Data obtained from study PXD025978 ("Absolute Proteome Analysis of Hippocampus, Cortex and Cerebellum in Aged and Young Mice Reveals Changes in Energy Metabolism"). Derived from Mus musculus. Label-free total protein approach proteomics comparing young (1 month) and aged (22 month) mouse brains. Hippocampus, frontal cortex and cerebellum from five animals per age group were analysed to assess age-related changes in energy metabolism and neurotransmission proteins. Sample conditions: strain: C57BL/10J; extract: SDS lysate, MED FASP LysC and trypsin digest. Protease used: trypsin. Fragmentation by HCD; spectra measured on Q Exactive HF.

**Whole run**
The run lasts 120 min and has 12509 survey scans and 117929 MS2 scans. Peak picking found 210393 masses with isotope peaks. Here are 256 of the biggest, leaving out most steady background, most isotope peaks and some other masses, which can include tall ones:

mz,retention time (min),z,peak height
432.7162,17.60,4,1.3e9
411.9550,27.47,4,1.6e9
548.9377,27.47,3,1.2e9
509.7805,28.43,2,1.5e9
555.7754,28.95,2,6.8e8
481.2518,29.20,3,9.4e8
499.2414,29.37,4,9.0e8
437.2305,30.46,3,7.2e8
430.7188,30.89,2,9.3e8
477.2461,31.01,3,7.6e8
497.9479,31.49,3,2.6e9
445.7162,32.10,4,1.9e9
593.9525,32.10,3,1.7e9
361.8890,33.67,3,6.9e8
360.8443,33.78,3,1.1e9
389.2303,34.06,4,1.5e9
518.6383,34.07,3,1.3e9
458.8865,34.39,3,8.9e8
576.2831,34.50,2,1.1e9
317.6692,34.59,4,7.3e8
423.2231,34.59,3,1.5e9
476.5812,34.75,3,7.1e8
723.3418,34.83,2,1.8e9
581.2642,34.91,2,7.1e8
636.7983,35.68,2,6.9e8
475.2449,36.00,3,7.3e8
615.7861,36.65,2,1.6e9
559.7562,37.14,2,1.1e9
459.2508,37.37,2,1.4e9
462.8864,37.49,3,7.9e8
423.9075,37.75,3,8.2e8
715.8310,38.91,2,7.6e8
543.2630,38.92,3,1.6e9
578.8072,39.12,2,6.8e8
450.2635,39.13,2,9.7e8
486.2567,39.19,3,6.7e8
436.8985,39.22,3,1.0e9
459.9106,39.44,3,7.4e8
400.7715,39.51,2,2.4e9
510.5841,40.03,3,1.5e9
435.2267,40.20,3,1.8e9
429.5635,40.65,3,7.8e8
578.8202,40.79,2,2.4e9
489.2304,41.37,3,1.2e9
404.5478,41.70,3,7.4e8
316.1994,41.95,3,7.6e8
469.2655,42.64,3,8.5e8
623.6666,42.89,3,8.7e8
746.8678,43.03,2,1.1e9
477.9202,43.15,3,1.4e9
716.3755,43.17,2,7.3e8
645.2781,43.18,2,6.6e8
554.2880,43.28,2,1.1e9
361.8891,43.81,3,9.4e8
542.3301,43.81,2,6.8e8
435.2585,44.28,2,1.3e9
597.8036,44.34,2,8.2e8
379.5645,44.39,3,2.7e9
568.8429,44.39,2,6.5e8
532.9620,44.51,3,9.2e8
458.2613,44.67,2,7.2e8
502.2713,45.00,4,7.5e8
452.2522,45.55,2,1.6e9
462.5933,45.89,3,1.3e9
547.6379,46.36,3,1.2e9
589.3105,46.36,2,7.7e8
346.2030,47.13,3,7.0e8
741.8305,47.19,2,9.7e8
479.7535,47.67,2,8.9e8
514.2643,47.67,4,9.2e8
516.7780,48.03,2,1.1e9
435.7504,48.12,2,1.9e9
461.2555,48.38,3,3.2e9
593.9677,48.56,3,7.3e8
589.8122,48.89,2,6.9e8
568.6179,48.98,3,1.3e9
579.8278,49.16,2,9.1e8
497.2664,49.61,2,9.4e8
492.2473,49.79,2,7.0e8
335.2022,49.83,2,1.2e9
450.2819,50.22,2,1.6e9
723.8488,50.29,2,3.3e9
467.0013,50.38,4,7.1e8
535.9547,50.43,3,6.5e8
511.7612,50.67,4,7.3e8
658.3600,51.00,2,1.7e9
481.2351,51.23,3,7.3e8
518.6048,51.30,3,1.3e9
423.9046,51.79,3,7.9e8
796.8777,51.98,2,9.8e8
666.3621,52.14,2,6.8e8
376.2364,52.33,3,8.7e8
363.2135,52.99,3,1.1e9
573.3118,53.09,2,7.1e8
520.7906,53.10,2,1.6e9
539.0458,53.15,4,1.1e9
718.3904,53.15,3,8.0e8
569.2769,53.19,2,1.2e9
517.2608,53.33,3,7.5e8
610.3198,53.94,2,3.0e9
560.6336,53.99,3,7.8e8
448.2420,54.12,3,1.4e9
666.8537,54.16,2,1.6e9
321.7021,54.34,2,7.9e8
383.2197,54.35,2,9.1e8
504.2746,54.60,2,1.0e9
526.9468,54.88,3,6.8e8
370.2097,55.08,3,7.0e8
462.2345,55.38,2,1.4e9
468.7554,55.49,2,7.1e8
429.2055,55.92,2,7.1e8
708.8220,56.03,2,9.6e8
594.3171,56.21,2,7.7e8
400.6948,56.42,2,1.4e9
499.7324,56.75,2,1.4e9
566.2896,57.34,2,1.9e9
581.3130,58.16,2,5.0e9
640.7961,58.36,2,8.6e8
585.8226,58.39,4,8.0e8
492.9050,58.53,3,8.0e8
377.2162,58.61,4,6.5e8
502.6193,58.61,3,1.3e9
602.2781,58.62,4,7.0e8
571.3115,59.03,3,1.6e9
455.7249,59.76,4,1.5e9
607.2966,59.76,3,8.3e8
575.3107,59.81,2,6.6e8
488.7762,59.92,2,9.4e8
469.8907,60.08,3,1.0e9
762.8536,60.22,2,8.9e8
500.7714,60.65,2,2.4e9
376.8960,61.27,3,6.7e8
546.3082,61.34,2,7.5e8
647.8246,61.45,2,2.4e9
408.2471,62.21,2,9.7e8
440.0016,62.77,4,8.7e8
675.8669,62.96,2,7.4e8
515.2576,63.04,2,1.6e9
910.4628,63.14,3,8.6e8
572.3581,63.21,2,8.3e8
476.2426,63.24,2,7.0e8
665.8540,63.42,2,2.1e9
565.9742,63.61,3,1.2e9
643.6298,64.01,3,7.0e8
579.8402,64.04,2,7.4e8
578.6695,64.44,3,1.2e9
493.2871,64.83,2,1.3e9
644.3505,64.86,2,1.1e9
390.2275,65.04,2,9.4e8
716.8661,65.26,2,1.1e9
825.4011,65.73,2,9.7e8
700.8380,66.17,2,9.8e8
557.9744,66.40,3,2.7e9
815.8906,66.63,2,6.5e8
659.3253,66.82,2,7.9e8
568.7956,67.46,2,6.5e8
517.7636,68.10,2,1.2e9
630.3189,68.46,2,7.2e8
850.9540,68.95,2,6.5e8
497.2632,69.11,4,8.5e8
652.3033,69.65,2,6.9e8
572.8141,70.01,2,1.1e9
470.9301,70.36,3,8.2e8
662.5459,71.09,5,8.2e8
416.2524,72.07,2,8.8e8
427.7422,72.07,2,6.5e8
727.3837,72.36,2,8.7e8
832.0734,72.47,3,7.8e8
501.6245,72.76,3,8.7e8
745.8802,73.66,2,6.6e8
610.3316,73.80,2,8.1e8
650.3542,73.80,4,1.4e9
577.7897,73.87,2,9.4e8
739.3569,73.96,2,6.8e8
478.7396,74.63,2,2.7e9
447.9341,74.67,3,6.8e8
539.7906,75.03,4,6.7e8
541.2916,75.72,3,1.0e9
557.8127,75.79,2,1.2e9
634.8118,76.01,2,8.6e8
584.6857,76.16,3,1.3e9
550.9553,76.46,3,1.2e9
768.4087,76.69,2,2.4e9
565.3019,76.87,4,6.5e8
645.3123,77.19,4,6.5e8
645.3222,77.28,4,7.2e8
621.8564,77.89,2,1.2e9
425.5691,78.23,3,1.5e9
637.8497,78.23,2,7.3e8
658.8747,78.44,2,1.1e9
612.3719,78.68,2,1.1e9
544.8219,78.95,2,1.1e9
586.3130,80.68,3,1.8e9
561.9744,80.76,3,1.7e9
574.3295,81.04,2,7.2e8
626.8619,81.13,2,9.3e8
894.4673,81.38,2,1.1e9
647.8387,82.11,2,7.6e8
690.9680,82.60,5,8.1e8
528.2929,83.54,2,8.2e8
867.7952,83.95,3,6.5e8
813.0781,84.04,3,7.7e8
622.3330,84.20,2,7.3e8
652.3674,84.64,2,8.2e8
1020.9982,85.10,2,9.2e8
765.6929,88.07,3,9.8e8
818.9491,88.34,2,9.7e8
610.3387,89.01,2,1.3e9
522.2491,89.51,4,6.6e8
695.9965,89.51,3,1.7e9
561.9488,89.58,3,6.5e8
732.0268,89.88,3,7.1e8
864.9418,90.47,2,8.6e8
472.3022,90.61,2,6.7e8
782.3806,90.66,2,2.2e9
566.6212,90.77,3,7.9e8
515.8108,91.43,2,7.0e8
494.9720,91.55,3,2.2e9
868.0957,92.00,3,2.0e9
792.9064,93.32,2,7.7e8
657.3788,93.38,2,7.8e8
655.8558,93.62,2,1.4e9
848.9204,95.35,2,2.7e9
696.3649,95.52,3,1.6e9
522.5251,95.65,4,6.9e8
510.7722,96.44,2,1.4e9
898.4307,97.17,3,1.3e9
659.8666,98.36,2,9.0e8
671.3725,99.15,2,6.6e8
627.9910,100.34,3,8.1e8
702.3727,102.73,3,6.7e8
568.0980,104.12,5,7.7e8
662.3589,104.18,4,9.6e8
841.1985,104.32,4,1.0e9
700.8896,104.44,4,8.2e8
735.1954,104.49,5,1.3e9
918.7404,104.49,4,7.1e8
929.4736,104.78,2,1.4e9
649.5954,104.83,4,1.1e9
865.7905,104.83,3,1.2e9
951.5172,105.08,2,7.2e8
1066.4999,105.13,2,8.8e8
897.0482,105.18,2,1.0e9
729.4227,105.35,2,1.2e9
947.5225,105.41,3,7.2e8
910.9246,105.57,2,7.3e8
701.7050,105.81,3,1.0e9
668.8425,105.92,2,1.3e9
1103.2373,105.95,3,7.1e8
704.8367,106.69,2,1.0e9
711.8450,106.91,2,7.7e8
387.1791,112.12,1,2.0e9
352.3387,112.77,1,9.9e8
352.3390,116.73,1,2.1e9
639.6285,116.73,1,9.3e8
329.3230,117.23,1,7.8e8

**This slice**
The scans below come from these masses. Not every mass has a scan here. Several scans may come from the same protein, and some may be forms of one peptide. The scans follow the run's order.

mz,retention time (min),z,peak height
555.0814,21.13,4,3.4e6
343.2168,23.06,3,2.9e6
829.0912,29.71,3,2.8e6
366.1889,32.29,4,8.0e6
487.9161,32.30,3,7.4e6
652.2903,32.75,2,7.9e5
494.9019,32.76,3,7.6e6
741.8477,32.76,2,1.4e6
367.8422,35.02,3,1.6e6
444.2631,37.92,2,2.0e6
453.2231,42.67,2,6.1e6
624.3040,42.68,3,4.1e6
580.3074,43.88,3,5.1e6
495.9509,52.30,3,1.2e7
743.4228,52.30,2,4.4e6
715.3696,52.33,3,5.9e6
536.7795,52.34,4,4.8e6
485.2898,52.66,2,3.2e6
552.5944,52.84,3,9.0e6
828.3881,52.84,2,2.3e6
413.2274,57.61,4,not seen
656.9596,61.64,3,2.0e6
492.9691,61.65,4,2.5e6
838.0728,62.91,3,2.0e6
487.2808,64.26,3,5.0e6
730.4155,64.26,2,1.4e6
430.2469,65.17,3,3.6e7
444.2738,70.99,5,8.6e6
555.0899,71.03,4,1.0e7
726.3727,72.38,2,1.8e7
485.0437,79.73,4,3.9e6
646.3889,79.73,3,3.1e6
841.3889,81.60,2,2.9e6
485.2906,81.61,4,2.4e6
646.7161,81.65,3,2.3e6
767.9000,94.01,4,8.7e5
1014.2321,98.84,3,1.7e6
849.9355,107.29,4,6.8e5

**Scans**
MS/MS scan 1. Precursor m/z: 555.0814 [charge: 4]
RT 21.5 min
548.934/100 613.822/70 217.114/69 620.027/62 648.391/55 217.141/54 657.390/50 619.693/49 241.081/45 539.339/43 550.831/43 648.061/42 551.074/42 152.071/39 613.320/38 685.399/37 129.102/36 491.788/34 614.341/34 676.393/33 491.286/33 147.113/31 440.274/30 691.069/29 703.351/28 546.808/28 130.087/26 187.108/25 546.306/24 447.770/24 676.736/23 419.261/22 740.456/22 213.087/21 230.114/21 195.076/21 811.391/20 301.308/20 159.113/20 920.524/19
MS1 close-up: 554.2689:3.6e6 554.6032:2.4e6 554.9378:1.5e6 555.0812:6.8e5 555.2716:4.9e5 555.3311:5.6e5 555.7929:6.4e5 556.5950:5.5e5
Annotation: none
Shortlist: unidentified

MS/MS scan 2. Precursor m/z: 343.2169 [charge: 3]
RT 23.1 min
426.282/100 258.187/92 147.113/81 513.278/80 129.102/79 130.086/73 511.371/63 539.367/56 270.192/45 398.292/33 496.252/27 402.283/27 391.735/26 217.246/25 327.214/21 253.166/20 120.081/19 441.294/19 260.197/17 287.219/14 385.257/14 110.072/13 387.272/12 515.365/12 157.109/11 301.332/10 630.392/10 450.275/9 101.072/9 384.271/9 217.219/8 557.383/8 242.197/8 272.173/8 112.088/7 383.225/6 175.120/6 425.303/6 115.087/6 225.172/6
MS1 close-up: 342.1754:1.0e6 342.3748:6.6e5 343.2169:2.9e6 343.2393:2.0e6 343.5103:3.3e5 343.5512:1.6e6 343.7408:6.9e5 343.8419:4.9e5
Annotation: 258.187 (y4++), 147.113 (y1), 513.278 (b4), 129.102 (y1-H2O), 130.086 (y1-NH3), 270.192 (b2), 496.252 (b4-NH3), 402.283 (y3), 391.735 (b6++), 253.166 (b2-NH3), 385.257 (y3-NH3), 515.365 (y4), 630.392 (y5), 101.072 (Q immonium), 384.271 (y3-H2O), 242.197 (a2), 112.088 (R-NH3 immonium), 383.225 (b6-NH3++)
Shortlist: {"RLQDIRVK": "firm, 99%"}

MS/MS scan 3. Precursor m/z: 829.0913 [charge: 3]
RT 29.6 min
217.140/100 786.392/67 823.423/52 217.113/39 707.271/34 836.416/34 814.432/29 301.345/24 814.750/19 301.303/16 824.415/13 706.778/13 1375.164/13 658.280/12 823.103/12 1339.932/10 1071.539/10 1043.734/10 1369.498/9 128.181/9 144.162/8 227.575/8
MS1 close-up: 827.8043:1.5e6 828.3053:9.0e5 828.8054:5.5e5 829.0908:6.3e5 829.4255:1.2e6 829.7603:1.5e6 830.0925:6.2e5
Annotation: none
Shortlist: no reliable match

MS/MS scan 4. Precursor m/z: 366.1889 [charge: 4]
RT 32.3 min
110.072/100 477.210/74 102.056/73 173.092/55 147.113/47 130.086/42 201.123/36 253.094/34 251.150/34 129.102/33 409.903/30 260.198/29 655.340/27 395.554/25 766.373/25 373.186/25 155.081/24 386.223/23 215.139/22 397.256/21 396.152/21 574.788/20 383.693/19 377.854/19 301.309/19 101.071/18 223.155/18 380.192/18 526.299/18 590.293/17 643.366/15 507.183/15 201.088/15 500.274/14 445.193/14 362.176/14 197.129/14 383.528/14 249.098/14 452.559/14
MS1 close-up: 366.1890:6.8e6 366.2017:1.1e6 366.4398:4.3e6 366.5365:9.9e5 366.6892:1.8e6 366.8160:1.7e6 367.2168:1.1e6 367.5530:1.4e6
Annotation: 110.072 (H immonium), 102.056 (E immonium), 173.092 (a2), 147.113 (y1), 130.086 (y1-NH3), 129.102 (y1-H2O), 260.198 (y2), 655.340 (y5), 766.373 (y6-NH3), 397.256 (y3), 396.152 (internal EEH), 574.788 (y9++), 383.693 (y6-NH3++), 101.071 (Q immonium), 380.192 (internal EIH), 526.299 (y4), 201.088 (b2), 383.528 (y9+++)
Shortlist: {"AEIHDLQEEHIK": "firm, 99%"}

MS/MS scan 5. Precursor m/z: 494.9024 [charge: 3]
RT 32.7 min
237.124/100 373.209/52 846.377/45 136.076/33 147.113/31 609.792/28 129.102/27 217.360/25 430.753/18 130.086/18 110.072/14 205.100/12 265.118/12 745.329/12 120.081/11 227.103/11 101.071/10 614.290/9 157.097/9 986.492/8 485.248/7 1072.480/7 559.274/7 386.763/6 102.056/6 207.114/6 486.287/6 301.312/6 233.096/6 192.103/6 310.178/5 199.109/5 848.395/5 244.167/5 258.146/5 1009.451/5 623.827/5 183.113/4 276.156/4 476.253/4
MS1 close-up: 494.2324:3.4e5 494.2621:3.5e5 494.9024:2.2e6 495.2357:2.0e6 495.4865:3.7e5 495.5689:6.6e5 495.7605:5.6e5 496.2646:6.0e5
Annotation: 237.124 (a2), 373.209 (y3), 136.076 (Y immonium), 147.113 (y1), 609.792 (y11++), 129.102 (y1-H2O), 130.086 (y1-NH3), 205.100 (internal TM-CO), 265.118 (b2), 227.103 (internal PE), 157.097 (internal GV), 986.492 (y9), 559.274 (y10++), 102.056 (E immonium), 233.096 (internal TM), 199.109 (internal PE-CO), 258.146 (y2-H2O), 276.156 (y2)
Shortlist: {"TYTMEGVRGDPEK": "firm, 99%"}

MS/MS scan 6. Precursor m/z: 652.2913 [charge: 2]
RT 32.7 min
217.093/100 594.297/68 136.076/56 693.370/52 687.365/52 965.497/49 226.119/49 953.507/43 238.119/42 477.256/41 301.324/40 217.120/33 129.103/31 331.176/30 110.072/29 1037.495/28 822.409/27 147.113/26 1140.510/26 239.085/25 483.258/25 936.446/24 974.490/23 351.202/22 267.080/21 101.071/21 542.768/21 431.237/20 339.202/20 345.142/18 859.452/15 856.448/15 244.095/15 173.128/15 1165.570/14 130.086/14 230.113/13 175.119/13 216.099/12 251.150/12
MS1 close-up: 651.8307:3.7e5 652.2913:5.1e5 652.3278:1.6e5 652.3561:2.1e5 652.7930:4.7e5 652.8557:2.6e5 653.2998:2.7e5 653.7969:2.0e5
Annotation: 594.297 (y4), 136.076 (Y immonium), 693.370 (y5), 1037.495 (y8), 822.409 (y6), 1140.510 (y9), 239.085 (a2), 936.446 (y7), 267.080 (b2), 101.071 (Q immonium), 431.237 (y3), 345.142 (internal TNE), 175.119 (y1)
Shortlist: {"YCTNEVYQQR": "firm, 99%"}

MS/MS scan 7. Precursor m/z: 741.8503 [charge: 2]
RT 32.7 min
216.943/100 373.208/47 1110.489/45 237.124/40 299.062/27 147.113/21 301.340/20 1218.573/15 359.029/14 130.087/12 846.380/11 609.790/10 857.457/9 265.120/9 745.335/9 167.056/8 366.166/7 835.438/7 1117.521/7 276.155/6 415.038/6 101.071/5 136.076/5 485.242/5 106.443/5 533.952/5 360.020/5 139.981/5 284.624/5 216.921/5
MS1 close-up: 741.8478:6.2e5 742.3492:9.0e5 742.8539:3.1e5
The same neutral mass as scan 5, at another charge and at about the same time. The peaks in common include that scan's b2, y1, y2, y3 and y11++.
Annotation: 373.208 (y3), 1110.489 (b10), 237.124 (a2), 147.113 (y1), 1218.573 (y11), 130.087 (y1-NH3), 609.790 (y11++), 857.457 (y8), 265.120 (b2), 366.166 (b3), 1117.521 (y10), 276.155 (y2), 136.076 (Y immonium), 485.242 (y9-NH3++)
Shortlist: {"TYTMEGVRGDPEK": "firm, 99%"}

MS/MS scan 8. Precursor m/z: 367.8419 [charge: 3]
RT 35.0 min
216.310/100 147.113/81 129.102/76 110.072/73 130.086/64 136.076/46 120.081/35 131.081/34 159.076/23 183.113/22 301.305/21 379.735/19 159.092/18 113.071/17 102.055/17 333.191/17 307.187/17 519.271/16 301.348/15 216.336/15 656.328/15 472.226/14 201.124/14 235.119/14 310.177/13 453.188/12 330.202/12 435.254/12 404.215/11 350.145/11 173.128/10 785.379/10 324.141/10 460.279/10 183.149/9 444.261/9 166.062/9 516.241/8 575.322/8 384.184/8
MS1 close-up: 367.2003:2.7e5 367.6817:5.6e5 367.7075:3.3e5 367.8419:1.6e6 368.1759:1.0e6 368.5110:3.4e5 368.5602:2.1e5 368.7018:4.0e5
Annotation: 147.113 (y1), 129.102 (y1-H2O), 110.072 (H immonium), 130.086 (y1-NH3), 131.081 (a2), 159.076 (b2), 159.092 (W immonium), 102.055 (E immonium), 333.191 (y2), 519.271 (y3), 656.328 (y4), 472.226 (y7++), 453.188 (internal EHW), 785.379 (y5), 384.184 (y5-H2O++)
Shortlist: {"ASGTEHWWK": "firm, 99%"}

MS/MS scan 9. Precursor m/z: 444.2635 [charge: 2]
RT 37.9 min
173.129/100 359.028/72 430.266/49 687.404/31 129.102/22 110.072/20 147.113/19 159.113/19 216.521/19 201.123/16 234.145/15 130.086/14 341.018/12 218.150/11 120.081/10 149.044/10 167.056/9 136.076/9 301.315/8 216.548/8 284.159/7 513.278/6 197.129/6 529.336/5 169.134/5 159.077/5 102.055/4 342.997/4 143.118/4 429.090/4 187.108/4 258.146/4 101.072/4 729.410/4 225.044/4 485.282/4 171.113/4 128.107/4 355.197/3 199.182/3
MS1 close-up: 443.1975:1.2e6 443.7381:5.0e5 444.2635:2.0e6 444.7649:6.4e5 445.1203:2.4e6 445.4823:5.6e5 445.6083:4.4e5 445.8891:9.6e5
Annotation: 173.129 (a2), 430.266 (y4), 687.404 (y7), 129.102 (y1-H2O), 147.113 (y1), 159.113 (internal VS-CO), 201.123 (b2), 234.145 (y2), 130.086 (y1-NH3), 284.159 (internal PVS), 197.129 (internal VP), 529.336 (y5), 169.134 (internal VP-CO), 159.077 (internal SA), 143.118 (internal AV-CO), 187.108 (internal VS), 258.146 (internal SAV), 171.113 (internal AV), 355.197 (internal SAVP)
Shortlist: {"SISAVPVSK": "firm, 99%"}

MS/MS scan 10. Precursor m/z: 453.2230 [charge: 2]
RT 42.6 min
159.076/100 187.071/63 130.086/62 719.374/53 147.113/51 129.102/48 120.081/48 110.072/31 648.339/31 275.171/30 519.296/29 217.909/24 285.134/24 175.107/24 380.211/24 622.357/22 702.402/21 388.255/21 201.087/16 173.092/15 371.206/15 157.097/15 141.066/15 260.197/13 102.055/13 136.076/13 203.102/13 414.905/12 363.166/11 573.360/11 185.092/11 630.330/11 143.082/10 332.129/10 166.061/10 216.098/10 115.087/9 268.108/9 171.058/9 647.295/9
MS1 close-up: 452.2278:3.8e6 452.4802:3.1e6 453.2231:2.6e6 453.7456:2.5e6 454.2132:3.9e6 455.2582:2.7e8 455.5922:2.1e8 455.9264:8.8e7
Annotation: 159.076 (a2), 187.071 (b2), 130.086 (y1-NH3), 719.374 (y7), 147.113 (y1), 129.102 (y1-H2O), 648.339 (y6), 275.171 (y3), 519.296 (y5), 388.255 (y4), 201.087 (internal AE), 173.092 (internal AE-CO), 102.055 (E immonium), 630.330 (y6-H2O), 143.082 (internal AA), 332.129 (internal AEM), 115.087 (internal AA-CO)
Shortlist: {"DAAEMLGAK": "firm, 99%"}

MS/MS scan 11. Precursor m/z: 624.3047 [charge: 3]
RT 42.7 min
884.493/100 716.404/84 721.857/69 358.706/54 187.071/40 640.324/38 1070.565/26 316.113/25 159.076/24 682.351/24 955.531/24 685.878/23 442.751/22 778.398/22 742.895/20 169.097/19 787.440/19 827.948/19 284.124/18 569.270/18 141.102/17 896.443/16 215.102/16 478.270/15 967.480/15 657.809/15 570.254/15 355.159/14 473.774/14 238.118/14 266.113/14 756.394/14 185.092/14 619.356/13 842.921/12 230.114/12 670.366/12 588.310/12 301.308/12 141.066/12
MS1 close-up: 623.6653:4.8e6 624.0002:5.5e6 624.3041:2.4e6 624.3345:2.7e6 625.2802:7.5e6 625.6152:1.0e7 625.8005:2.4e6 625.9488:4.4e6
Annotation: 721.857 (y12++), 187.071 (b2), 640.324 (y11++), 316.113 (b3), 159.076 (a2), 778.398 (y13++), 473.774 (y8++), 842.921 (y14++)
Shortlist: {"GEEIYSMDEGIRTRSK": "good, 90%"}
Another precursor seems to contribute: QTAASAGLVDAPAPSAASRK [z=3] - 230.114 (b2), 619.356 (y6), 716.404 (y7), 787.440 (y8), 884.493 (y9), 955.531 (y10), 1070.565 (y11)

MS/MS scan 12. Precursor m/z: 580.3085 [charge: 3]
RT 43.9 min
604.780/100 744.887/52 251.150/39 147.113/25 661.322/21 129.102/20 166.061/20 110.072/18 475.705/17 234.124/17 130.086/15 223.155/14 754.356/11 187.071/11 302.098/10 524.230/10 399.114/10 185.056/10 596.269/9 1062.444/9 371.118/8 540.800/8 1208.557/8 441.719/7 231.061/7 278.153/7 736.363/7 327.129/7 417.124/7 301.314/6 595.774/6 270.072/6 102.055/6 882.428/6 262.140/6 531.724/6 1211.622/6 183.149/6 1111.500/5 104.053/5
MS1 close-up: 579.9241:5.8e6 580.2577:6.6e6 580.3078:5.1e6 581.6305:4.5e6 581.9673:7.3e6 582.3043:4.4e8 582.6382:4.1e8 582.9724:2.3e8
Annotation: 744.887 (y12++), 251.150 (b2), 147.113 (y1), 129.102 (y1-H2O), 110.072 (H immonium), 130.086 (y1-NH3), 223.155 (a2), 278.153 (y2), 736.363 (y12-NH3++), 102.055 (E immonium), 104.053 (M immonium)
Shortlist: {"LHPITRLENQQMMK": "tentative, 60%"}

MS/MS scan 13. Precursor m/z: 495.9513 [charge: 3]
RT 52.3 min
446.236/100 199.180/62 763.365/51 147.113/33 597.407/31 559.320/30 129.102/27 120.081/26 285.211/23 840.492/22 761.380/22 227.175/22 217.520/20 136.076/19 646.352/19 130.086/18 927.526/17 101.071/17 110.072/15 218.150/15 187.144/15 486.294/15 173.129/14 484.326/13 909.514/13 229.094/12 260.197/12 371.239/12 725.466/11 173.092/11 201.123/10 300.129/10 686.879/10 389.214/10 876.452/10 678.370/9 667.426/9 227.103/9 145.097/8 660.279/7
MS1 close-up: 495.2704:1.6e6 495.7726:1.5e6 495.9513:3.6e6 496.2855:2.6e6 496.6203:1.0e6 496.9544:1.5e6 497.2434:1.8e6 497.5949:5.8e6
Annotation: 446.236 (y5), 199.180 (internal LL-CO), 147.113 (y1), 597.407 (b5), 559.320 (y6), 129.102 (y1-H2O), 840.492 (b7), 761.380 (y8), 227.175 (internal LL), 646.352 (y7), 130.086 (y1-NH3), 927.526 (b8), 101.071 (Q immonium), 218.150 (y2), 187.144 (a2), 484.326 (b4), 909.514 (b8-H2O), 229.094 (internal GGN), 371.239 (b3), 725.466 (b6), 201.123 (y2-NH3), 300.129 (internal GGNA), 686.879 (y13++), 389.214 (y4), 678.370 (y13-NH3++)
Shortlist: {"LTRLLQDSLGGNAK": "firm, 99%"}

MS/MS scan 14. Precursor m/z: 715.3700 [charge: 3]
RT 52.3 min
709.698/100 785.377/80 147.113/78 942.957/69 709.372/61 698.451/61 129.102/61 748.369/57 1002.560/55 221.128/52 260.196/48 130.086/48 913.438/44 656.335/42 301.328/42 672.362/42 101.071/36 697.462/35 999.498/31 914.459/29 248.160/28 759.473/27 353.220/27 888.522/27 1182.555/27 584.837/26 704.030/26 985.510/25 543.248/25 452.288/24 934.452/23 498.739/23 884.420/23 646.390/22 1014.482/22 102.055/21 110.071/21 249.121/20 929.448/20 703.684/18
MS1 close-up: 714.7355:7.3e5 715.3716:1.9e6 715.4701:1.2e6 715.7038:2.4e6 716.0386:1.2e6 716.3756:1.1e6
Annotation: 709.698 (precursor-NH3+++), 785.377 (b6), 147.113 (y1), 942.957 (b15++), 709.372 (precursor-H2O+++), 129.102 (y1-H2O), 1002.560 (y8), 260.196 (y2), 130.086 (y1-NH3), 913.438 (b7), 656.335 (b5), 101.071 (Q immonium), 999.498 (b16++), 759.473 (y6), 888.522 (y7), 543.248 (b4), 934.452 (b15-NH3++), 498.739 (b8-H2O++), 646.390 (y5), 1014.482 (b8), 102.055 (a1)
Shortlist: {"ERQELEQTQNELTRELK": "firm, 99%"}

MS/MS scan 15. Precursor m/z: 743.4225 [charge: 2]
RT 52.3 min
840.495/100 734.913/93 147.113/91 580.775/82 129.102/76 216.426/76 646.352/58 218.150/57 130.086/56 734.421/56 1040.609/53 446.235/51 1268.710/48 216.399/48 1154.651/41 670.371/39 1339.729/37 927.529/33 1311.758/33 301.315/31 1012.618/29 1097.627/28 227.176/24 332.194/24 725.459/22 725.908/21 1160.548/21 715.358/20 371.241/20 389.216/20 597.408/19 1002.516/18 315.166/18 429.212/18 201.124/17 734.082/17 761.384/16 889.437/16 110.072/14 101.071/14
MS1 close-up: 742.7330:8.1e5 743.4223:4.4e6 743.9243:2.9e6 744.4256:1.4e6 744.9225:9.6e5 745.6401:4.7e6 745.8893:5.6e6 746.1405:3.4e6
Same neutral mass as scan 13, in a different charge state and at about the same time. The peaks in common include that scan's b7, b8, y1, y2, y4, y5, y7 and y8.
Annotation: 840.495 (b7), 734.913 (precursor-NH3++), 147.113 (y1), 129.102 (y1-H2O), 646.352 (y7), 218.150 (y2), 130.086 (y1-NH3), 734.421 (precursor-H2O++), 1040.609 (b9), 446.235 (y5), 1268.710 (b12), 1154.651 (b11), 670.371 (b13++), 1339.729 (b13), 927.529 (b8), 1012.618 (a9), 1097.627 (b10), 227.176 (internal LL), 332.194 (y3), 725.459 (b6), 371.241 (b3), 389.216 (y4), 597.408 (b5), 1002.516 (y10), 315.166 (y3-NH3), 429.212 (y5-NH3), 201.124 (y2-NH3), 761.384 (y8), 889.437 (y9), 101.071 (Q immonium)
Shortlist: {"LTRLLQDSLGGNAK": "firm, 99%"}

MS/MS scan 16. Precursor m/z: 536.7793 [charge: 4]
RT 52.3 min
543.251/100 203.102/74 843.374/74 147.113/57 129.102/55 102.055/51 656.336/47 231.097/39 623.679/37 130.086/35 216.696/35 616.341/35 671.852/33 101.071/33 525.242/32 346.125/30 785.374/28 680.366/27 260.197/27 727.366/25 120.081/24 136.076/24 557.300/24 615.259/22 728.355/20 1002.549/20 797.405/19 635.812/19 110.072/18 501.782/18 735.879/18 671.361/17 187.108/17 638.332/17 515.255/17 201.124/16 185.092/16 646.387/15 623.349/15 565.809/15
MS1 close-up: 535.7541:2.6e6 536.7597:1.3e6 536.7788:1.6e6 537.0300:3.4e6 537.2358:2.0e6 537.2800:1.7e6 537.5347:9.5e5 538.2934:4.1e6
The same neutral mass as scan 14, at another charge and at about the same time. The peaks in common include scan 14's b4, b5, b6, y1, y2, y5 and y8.
Annotation: 543.251 (b4), 147.113 (y1), 129.102 (y1-H2O), 102.055 (a1), 656.336 (b5), 130.086 (y1-NH3), 616.341 (y10++), 671.852 (y11-NH3++), 101.071 (Q immonium), 525.242 (b4-H2O), 785.374 (b6), 680.366 (y11++), 260.197 (y2), 557.300 (y9-NH3++), 1002.549 (y8), 501.782 (y8++), 735.879 (y12-H2O++), 671.361 (y11-H2O++), 638.332 (b5-H2O), 515.255 (a4), 646.387 (y5), 565.809 (y9++)
Shortlist: {"ERQELEQTQNELTRELK": "firm, 99%"}

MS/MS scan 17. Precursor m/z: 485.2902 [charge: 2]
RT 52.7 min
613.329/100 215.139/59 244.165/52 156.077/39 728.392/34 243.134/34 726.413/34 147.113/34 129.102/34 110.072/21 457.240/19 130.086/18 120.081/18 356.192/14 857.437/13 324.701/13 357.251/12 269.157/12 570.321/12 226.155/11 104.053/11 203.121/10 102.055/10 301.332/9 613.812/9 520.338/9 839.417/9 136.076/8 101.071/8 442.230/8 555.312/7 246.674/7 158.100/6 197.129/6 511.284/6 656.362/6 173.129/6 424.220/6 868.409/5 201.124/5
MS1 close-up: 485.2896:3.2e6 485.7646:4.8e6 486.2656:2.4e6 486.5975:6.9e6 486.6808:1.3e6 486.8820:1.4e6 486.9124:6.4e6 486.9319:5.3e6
Annotation: 613.329 (b5), 244.165 (y2), 726.413 (b6), 147.113 (y1), 129.102 (y1-H2O), 130.086 (y1-NH3), 357.251 (y3), 226.155 (y2-H2O)
Shortlist: {"RDIIDIPK": "tentative, 55%"}

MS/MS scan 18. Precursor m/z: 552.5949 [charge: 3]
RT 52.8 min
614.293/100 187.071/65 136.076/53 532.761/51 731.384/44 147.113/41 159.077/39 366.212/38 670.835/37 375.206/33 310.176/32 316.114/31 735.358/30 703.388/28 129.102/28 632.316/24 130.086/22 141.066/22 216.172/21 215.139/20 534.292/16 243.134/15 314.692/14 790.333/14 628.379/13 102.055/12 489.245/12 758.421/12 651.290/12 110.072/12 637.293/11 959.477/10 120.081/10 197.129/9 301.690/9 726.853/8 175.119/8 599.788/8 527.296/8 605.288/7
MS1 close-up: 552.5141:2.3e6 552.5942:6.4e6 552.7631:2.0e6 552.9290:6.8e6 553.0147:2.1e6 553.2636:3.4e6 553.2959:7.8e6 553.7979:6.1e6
Compared with scan 11, the neutral mass is about 215.13 Da lighter. Shared peaks include that scan's b2 and b3. Shifted by that mass, divided by the ion's charge: scan 11's y8++ to 366.212 (y6++ here), y11++ to 532.761 (y9++ here), y12++ to 614.293 (y10++ here), y13++ to 670.835 (y11++ here), y14++ to 735.358 (y12++ here).
Annotation: 614.293 (y10++), 187.071 (b2), 136.076 (Y immonium), 532.761 (y9++), 159.077 (a2), 366.212 (y6++), 670.835 (y11++), 316.114 (b3), 735.358 (y12++), 215.139 (internal EI-CO), 243.134 (internal EI), 102.055 (E immonium), 489.245 (y8++), 959.477 (y8-H2O), 301.690 (y5++), 175.119 (y1), 605.288 (y10-H2O++)
Shortlist: {"GEEIYSMDEGIRTR": "firm, 99%"}

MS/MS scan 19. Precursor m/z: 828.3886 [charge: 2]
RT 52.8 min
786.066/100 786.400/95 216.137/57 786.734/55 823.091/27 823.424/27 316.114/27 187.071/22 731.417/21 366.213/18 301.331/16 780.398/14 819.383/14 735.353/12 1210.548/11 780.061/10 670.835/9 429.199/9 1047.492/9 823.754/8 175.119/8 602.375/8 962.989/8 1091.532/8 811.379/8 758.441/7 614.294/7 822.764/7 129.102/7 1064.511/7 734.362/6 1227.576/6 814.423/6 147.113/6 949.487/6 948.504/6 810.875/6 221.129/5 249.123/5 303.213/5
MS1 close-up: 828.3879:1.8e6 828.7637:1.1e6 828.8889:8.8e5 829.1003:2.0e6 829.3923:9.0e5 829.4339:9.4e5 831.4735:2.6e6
Same neutral mass as scan 18, at another charge and at about the same time. Recurring here: scan 18's b2, b3, y1, y10++, y11++ and y12++.
Annotation: 316.114 (b3), 187.071 (b2), 731.417 (y6), 819.383 (precursor-H2O++), 735.353 (y12++), 1210.548 (y10-NH3), 670.835 (y11++), 429.199 (b4), 1047.492 (y9-NH3), 175.119 (y1), 602.375 (y5), 614.294 (y10++), 1064.511 (y9), 1227.576 (y10)
Shortlist: {"GEEIYSMDEGIRTR": "firm, 99%"}

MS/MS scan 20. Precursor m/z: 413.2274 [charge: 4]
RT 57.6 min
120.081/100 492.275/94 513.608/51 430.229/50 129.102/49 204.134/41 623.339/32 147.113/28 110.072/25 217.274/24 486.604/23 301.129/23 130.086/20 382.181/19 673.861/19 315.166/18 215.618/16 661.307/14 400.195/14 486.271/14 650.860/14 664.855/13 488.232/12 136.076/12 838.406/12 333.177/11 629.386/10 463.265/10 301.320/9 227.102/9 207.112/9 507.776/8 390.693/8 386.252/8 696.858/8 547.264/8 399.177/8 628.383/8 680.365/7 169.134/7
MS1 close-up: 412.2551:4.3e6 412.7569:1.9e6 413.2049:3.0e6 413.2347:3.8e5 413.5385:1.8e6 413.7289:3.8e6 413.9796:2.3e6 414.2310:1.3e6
Annotation: none
Shortlist: unknown
Some peaks fit a peptide that may have been co-isolated: VYHFNFPEGK [z=3] - 147.113 (y1), 204.134 (y2), 333.177 (y3), 400.195 (b3), 430.229 (y4), 547.264 (b4), 661.307 (b5), 838.406 (y7)

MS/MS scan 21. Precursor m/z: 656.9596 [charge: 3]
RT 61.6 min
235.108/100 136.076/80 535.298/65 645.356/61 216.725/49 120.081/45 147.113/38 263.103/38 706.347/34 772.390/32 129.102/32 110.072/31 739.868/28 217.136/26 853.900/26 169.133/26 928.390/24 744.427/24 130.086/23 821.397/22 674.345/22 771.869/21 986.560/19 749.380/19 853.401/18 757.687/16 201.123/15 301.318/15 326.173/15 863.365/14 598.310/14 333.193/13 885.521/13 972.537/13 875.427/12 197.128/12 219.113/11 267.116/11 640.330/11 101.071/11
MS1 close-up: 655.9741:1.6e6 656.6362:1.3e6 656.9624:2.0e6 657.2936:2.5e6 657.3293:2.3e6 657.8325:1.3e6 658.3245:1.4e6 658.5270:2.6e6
Annotation: 120.081 (F immonium), 147.113 (y1), 129.102 (y1-H2O), 110.072 (H immonium), 217.136 (a2), 928.390 (y14++), 130.086 (y1-NH3), 749.380 (b6), 333.193 (y2)
Shortlist: {"IMNRSFFDDEEDHWK": "good, 90%"}

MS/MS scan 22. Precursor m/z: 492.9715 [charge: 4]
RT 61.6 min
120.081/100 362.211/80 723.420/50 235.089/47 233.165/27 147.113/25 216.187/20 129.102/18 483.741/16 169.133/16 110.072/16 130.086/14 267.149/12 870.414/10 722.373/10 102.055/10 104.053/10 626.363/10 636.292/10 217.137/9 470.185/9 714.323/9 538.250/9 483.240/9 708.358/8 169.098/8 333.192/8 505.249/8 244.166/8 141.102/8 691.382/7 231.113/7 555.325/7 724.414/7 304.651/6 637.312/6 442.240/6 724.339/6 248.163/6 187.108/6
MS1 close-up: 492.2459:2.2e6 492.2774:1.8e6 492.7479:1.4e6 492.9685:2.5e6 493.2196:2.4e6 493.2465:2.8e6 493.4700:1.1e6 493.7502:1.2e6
Annotation: 120.081 (F immonium), 147.113 (y1), 129.102 (y1-H2O), 110.072 (H immonium), 130.086 (y1-NH3), 102.055 (E immonium), 104.053 (M immonium), 217.137 (a2), 714.323 (y5), 333.192 (y2), 505.249 (internal NRSF)
Shortlist: {"IMNRSFFDDEEDHWK": "tentative, 60%"}

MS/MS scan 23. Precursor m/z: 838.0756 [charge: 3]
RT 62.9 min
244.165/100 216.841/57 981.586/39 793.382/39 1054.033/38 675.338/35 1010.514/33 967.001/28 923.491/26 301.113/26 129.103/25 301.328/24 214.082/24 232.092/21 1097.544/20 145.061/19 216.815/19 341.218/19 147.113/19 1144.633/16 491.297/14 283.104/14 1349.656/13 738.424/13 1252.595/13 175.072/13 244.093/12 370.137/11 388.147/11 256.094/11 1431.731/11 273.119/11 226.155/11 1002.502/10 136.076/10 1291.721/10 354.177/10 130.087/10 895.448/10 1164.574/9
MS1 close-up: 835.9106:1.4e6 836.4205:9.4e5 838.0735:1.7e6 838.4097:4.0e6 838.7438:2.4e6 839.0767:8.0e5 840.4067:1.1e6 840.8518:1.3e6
Annotation: 244.165 (y2), 981.586 (y9), 1054.033 (y20++), 1010.514 (y19++), 967.001 (y18++), 923.491 (y17++), 301.113 (b4-H2O), 129.103 (y1-H2O), 214.082 (b3-H2O), 232.092 (b3), 1097.544 (y21++), 145.061 (b2), 147.113 (y1), 1144.633 (y10), 491.297 (y9++), 175.072 (internal SS), 388.147 (b5-H2O), 226.155 (y2-H2O), 136.076 (Y immonium), 1291.721 (y11), 130.087 (y1-NH3)
Shortlist: {"SGSSSSSSGNPASQFYPQSRGLVPK": "firm, 99%"}

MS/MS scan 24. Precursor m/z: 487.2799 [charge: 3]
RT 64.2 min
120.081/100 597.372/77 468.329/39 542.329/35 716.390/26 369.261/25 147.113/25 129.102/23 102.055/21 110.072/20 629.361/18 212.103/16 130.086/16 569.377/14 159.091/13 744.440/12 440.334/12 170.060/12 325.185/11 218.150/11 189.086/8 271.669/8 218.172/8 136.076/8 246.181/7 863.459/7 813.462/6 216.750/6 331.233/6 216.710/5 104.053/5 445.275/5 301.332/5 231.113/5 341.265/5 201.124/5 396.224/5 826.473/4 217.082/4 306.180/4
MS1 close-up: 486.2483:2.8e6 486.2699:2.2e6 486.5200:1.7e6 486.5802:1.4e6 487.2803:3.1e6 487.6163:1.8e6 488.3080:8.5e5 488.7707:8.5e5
Annotation: 120.081 (F immonium), 597.372 (b5), 468.329 (b4), 542.329 (y5), 716.390 (y7), 369.261 (b3), 147.113 (y1), 129.102 (y1-H2O), 102.055 (E immonium), 629.361 (y6), 212.103 (internal PN), 130.086 (y1-NH3), 569.377 (a5), 744.440 (b6), 440.334 (a4), 325.185 (internal PNI), 218.150 (y2), 271.669 (y5++), 863.459 (y8), 813.462 (b7-H2O), 331.233 (y3), 445.275 (y4), 341.265 (a3), 201.124 (y2-NH3), 396.224 (internal PNIA), 306.180 (y6-H2O++)
Shortlist: {"RIVVEFSSPNIAK": "firm, 99%"}

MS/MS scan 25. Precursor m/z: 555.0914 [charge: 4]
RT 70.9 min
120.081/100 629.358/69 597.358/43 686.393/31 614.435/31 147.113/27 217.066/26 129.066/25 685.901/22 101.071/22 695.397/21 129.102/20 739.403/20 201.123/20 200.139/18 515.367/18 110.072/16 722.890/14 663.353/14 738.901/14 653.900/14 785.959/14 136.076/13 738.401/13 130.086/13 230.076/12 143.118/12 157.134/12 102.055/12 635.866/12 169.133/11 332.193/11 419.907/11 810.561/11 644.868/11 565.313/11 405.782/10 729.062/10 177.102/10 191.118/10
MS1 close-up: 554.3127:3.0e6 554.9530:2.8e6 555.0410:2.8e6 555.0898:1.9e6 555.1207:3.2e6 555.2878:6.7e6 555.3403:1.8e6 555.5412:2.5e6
Annotation: 614.435 (y5), 147.113 (y1), 695.397 (b13-H2O++), 129.102 (y1-H2O), 201.123 (b2), 515.367 (y4), 110.072 (H immonium), 130.086 (y1-NH3), 810.561 (y7), 644.868 (b12-H2O++), 405.782 (y7++)
Shortlist: {"LSRLPLHTLTSSTPVVLVRK": "good, 90%"}

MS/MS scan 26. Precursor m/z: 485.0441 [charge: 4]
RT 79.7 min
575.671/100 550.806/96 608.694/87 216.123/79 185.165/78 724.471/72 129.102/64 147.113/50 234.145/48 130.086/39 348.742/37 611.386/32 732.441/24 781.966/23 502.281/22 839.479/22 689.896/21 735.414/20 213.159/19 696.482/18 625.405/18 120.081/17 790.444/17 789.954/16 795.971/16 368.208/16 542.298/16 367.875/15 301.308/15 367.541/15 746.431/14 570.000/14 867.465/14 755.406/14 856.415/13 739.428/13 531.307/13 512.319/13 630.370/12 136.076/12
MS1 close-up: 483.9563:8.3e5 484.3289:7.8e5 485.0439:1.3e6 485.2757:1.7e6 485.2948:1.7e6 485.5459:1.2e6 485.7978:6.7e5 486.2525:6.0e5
Annotation: 575.671 (y15+++), 550.806 (y10++), 608.694 (y16+++), 185.165 (a2), 724.471 (b6), 129.102 (y1-H2O), 147.113 (y1), 234.145 (y2), 130.086 (y1-NH3), 611.386 (b5), 502.281 (y9++), 213.159 (b2), 795.971 (b14++), 368.208 (y10+++ 2nd isotope), 542.298 (y10-NH3++), 367.875 (y10+++ isotope), 367.541 (y10+++), 512.319 (internal IREL)
Shortlist: {"IVIRELLPNGLRESISK": "firm, 99%"}

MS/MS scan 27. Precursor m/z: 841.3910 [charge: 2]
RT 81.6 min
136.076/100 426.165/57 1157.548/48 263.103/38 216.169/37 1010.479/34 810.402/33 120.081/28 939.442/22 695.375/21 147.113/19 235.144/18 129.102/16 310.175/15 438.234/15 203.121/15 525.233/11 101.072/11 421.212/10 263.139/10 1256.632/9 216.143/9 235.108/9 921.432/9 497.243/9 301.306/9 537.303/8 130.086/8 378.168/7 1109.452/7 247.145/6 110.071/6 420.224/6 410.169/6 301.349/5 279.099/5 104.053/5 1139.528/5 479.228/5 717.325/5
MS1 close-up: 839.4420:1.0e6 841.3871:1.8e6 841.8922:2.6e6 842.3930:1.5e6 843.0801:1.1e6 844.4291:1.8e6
Annotation: 136.076 (Y immonium), 426.165 (b3), 1157.548 (y10), 263.103 (b2), 1010.479 (y9), 810.402 (y7), 120.081 (F immonium), 939.442 (y8), 695.375 (y6), 147.113 (y1), 235.144 (internal YV-CO), 129.102 (y1-H2O), 310.175 (y2), 438.234 (y3), 525.233 (b4), 101.072 (Q immonium), 421.212 (y3-NH3), 263.139 (internal YV), 235.108 (a2), 921.432 (y8-H2O), 497.243 (a4), 537.303 (y4), 130.086 (y1-NH3), 378.168 (internal DYV), 247.145 (internal VF), 420.224 (y3-H2O), 279.099 (internal DY), 1139.528 (y10-H2O)
Shortlist: {"FDYVFAEN[Deamidated]GTVQYK": "firm, 99%"}

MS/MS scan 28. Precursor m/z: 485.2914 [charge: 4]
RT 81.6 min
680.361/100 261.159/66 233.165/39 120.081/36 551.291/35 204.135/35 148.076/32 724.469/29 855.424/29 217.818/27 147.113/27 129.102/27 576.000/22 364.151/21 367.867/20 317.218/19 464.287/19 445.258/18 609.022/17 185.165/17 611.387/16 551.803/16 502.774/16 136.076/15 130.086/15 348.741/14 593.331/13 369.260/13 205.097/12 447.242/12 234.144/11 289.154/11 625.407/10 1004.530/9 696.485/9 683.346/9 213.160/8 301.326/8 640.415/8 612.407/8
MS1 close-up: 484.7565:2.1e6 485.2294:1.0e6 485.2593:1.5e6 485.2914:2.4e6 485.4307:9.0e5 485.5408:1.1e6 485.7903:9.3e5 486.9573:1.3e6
Relative to scan 26, the neutral mass is about 0.99 Da heavier. The peaks in common include scan 26's b2, b5, b6, y1 and y2. Moved by the same mass, divided by the ion's charge: that scan's y9++ to 502.774, y10+++ to 367.867, y15+++ to 576.000, y16+++ to 609.022.
Annotation: 233.165 (b4-NH3++), 724.469 (b6), 147.113 (y1), 129.102 (y1-H2O), 576.000 (y15+++), 367.867 (y10+++), 445.258 (y8++), 609.022 (y16+++), 185.165 (a2), 611.387 (b5), 502.774 (y9++), 130.086 (y1-NH3), 369.260 (internal VIR), 234.144 (y2), 1004.530 (y9), 213.160 (b2)
Shortlist: {"IVIRELLPN[Deamidated]GLRESISK": "firm, 98%"}

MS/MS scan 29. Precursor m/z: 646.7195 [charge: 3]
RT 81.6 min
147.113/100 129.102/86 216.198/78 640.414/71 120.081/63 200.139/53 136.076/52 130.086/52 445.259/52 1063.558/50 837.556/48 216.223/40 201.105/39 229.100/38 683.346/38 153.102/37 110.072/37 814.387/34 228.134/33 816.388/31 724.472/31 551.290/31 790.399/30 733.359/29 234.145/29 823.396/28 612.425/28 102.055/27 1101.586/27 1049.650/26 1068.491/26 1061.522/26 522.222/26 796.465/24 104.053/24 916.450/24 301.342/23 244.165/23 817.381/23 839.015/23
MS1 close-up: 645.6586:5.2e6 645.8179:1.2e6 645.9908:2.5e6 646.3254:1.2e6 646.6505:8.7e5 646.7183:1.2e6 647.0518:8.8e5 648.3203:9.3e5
The same neutral mass as scan 28, in a different charge state and at about the same time. The peaks in common include scan 28's b6, y1, y2 and y8++.
Annotation: 147.113 (y1), 129.102 (y1-H2O), 130.086 (y1-NH3), 445.259 (y8++), 837.556 (b7), 724.472 (b6), 234.145 (y2), 102.055 (E immonium), 1101.586 (y10), 796.465 (b14++)
Shortlist: {"IVIRELLPN[Deamidated]GLRESISK": "good, 90%"}

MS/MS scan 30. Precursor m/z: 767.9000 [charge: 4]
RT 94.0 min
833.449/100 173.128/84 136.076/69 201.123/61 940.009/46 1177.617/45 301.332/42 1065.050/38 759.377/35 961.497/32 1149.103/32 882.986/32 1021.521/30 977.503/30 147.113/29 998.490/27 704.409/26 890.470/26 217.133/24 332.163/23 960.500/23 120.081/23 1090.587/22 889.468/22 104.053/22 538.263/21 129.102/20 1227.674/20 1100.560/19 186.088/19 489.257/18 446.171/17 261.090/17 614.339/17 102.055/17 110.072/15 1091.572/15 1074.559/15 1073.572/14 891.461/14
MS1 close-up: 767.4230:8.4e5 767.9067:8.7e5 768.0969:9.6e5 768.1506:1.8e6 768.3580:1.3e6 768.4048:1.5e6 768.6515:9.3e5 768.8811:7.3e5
Annotation: 833.449 (y14++), 173.128 (a2), 136.076 (Y immonium), 201.123 (b2), 940.009 (y16++), 1177.617 (y21++), 1065.050 (y18++), 1149.103 (y20++), 882.986 (y15++), 1021.521 (y17++), 147.113 (y1), 704.409 (y12++), 332.163 (b3), 104.053 (M immonium), 129.102 (y1-H2O), 1100.560 (y19++), 186.088 (internal AN), 102.055 (E immonium), 1091.572 (y19-H2O++)
Shortlist: {"TVMVANVGPASYNVEETLTTLRYANRAK": "good, 90%"}

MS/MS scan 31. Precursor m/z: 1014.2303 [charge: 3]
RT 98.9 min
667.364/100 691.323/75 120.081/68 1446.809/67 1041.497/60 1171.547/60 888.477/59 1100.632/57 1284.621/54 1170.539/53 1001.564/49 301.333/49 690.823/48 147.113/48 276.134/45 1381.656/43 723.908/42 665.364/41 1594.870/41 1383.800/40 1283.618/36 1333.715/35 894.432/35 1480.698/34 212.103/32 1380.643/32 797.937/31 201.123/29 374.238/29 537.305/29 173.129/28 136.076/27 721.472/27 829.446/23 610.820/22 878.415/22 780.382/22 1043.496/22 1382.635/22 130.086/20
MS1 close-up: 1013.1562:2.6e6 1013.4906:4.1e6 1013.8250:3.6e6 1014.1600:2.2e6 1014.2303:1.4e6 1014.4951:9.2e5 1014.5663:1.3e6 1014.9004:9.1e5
Annotation: 667.364 (b12++), 1446.809 (b13), 888.477 (y9), 1100.632 (y11), 1001.564 (y10), 147.113 (y1), 723.908 (b13++), 1594.870 (y16), 1383.800 (y14), 1333.715 (b12), 212.103 (internal PN), 797.937 (y16++), 537.305 (b10-NH3++), 721.472 (b6), 829.446 (b15++), 130.086 (y1-NH3)
Shortlist: {"LPLQRLPSQGNELPNPSVVLSTNSPAALK": "good, 90%"}
Another precursor seems to contribute: VTGTLDANRSSYDVFQLEFNDGAYNIK [z=3] - 201.123 (b2), 374.238 (y3), 665.364 (y6), 894.432 (y8), 1041.497 (y9), 1170.539 (y10), 1283.618 (y11), 1380.643 (b13)

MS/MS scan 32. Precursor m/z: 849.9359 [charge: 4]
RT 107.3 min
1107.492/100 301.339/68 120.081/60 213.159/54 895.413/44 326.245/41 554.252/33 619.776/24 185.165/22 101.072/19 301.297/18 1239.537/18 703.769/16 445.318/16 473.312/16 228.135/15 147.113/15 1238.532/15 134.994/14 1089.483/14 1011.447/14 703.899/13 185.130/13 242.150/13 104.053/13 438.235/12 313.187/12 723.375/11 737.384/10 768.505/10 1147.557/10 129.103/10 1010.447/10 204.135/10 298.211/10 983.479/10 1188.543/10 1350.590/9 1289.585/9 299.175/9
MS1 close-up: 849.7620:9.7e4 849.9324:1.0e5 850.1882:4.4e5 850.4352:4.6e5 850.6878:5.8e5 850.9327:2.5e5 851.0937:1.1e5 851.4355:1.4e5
Annotation: 1107.492 (y11), 120.081 (F immonium), 213.159 (b2), 895.413 (y9), 326.245 (b3), 554.252 (y11++), 619.776 (y12++), 185.165 (a2), 101.072 (Q immonium), 1239.537 (y12 isotope), 445.318 (a4), 473.312 (b4), 228.135 (internal VQ), 147.113 (y1), 1238.532 (y12), 1089.483 (y11-H2O), 185.130 (internal AL), 242.150 (internal LQ), 104.053 (M immonium), 438.235 (y4), 313.187 (internal QAL), 768.505 (b7), 129.103 (y1-H2O), 1010.447 (y10)
Shortlist: {"VLIFPVVQQFTEAFVQALQMPDGPTSDSGFK": "good, 90%"}

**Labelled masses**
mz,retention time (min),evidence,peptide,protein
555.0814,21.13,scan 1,unlabelled,-
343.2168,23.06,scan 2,RLQDIRVK,Ipo9
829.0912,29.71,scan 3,unlabelled,-
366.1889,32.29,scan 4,AEIHDLQEEHIK,Kif3b
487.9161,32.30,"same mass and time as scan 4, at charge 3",AEIHDLQEEHIK,Kif3b
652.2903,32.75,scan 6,YCTNEVYQQR,Arhgef26
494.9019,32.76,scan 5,TYTMEGVRGDPEK,Kif3b
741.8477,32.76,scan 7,TYTMEGVRGDPEK,Kif3b
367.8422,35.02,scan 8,ASGTEHWWK,Ipo9
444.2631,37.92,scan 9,SISAVPVSK,Rars2
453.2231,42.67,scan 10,DAAEMLGAK,Kif3b
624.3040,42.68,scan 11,GEEIYSMDEGIRTRSK,Ipo9
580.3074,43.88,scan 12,LHPITRLENQQMMK (uncertain),"Kif3b, if the peptide is right"
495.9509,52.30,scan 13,LTRLLQDSLGGNAK,Kif3b (or a close relative)
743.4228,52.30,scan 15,LTRLLQDSLGGNAK,Kif3b (or a close relative)
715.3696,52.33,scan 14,ERQELEQTQNELTRELK,Kif3b
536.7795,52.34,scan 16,ERQELEQTQNELTRELK,Kif3b
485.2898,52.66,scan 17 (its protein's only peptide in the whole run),RDIIDIPK (uncertain),"Rnf146, if the peptide is right (rests on one peptide)"
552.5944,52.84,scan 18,GEEIYSMDEGIRTR,Ipo9
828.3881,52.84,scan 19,GEEIYSMDEGIRTR,Ipo9
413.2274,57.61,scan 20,unlabelled,-
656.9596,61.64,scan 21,IMNRSFFDDEEDHWK,Kif3b
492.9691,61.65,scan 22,IMNRSFFDDEEDHWK (uncertain),"Kif3b, if the peptide is right"
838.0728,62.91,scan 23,SGSSSSSSGNPASQFYPQSRGLVPK,Kif3b
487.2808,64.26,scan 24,RIVVEFSSPNIAK,Rars2
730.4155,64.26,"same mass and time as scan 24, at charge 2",RIVVEFSSPNIAK,Rars2
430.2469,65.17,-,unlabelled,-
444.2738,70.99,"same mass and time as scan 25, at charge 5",LSRLPLHTLTSSTPVVLVRK,Tmem11
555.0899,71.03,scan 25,LSRLPLHTLTSSTPVVLVRK,Tmem11
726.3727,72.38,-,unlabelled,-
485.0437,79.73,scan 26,IVIRELLPNGLRESISK,Ipo9
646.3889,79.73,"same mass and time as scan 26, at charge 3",IVIRELLPNGLRESISK,Ipo9
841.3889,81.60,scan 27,FDYVFAEN[Deamidated]GTVQYK,Pmm1
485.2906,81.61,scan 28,IVIRELLPN[Deamidated]GLRESISK,Ipo9
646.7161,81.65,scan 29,IVIRELLPN[Deamidated]GLRESISK,Ipo9
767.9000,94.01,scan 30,TVMVANVGPASYNVEETLTTLRYANRAK,Kif3b
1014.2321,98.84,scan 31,LPLQRLPSQGNELPNPSVVLSTNSPAALK,Arhgef26
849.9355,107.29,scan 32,VLIFPVVQQFTEAFVQALQMPDGPTSDSGFK,Ipo9

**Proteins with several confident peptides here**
- Scans 2, 8, 11, 18, 19, 26, 28, 29 and 32: 6 peptides of Importin-9 (Ipo9, Q91YE6). These scans cover residues 107-123, 235-265, 437-445 and 877-900 of its 1041 residues.
- Scans 4, 5, 7, 10, 13, 14, 15, 16, 21, 23 and 30: 8 peptides of Kinesin-like protein KIF3B (Kif3b, Q61771). These scans cover residues 103-115, 297-338, 458-466, 553-581, 599-613 and 723-747 of its 747 residues. 1 of the peptides could also come from a close relative. Scans 12 and 22 may belong here too.
- Scans 6 and 31: 2 peptides of Rho guanine nucleotide exchange factor 26 (Arhgef26, D3YYY8). These scans cover residues 214-242 and 530-539 of its 869 residues.
- Scans 9 and 24: 2 peptides of Probable arginine--tRNA ligase, mitochondrial (Rars2, Q3U186). These scans cover residues 27-35 and 126-138 of its 578 residues.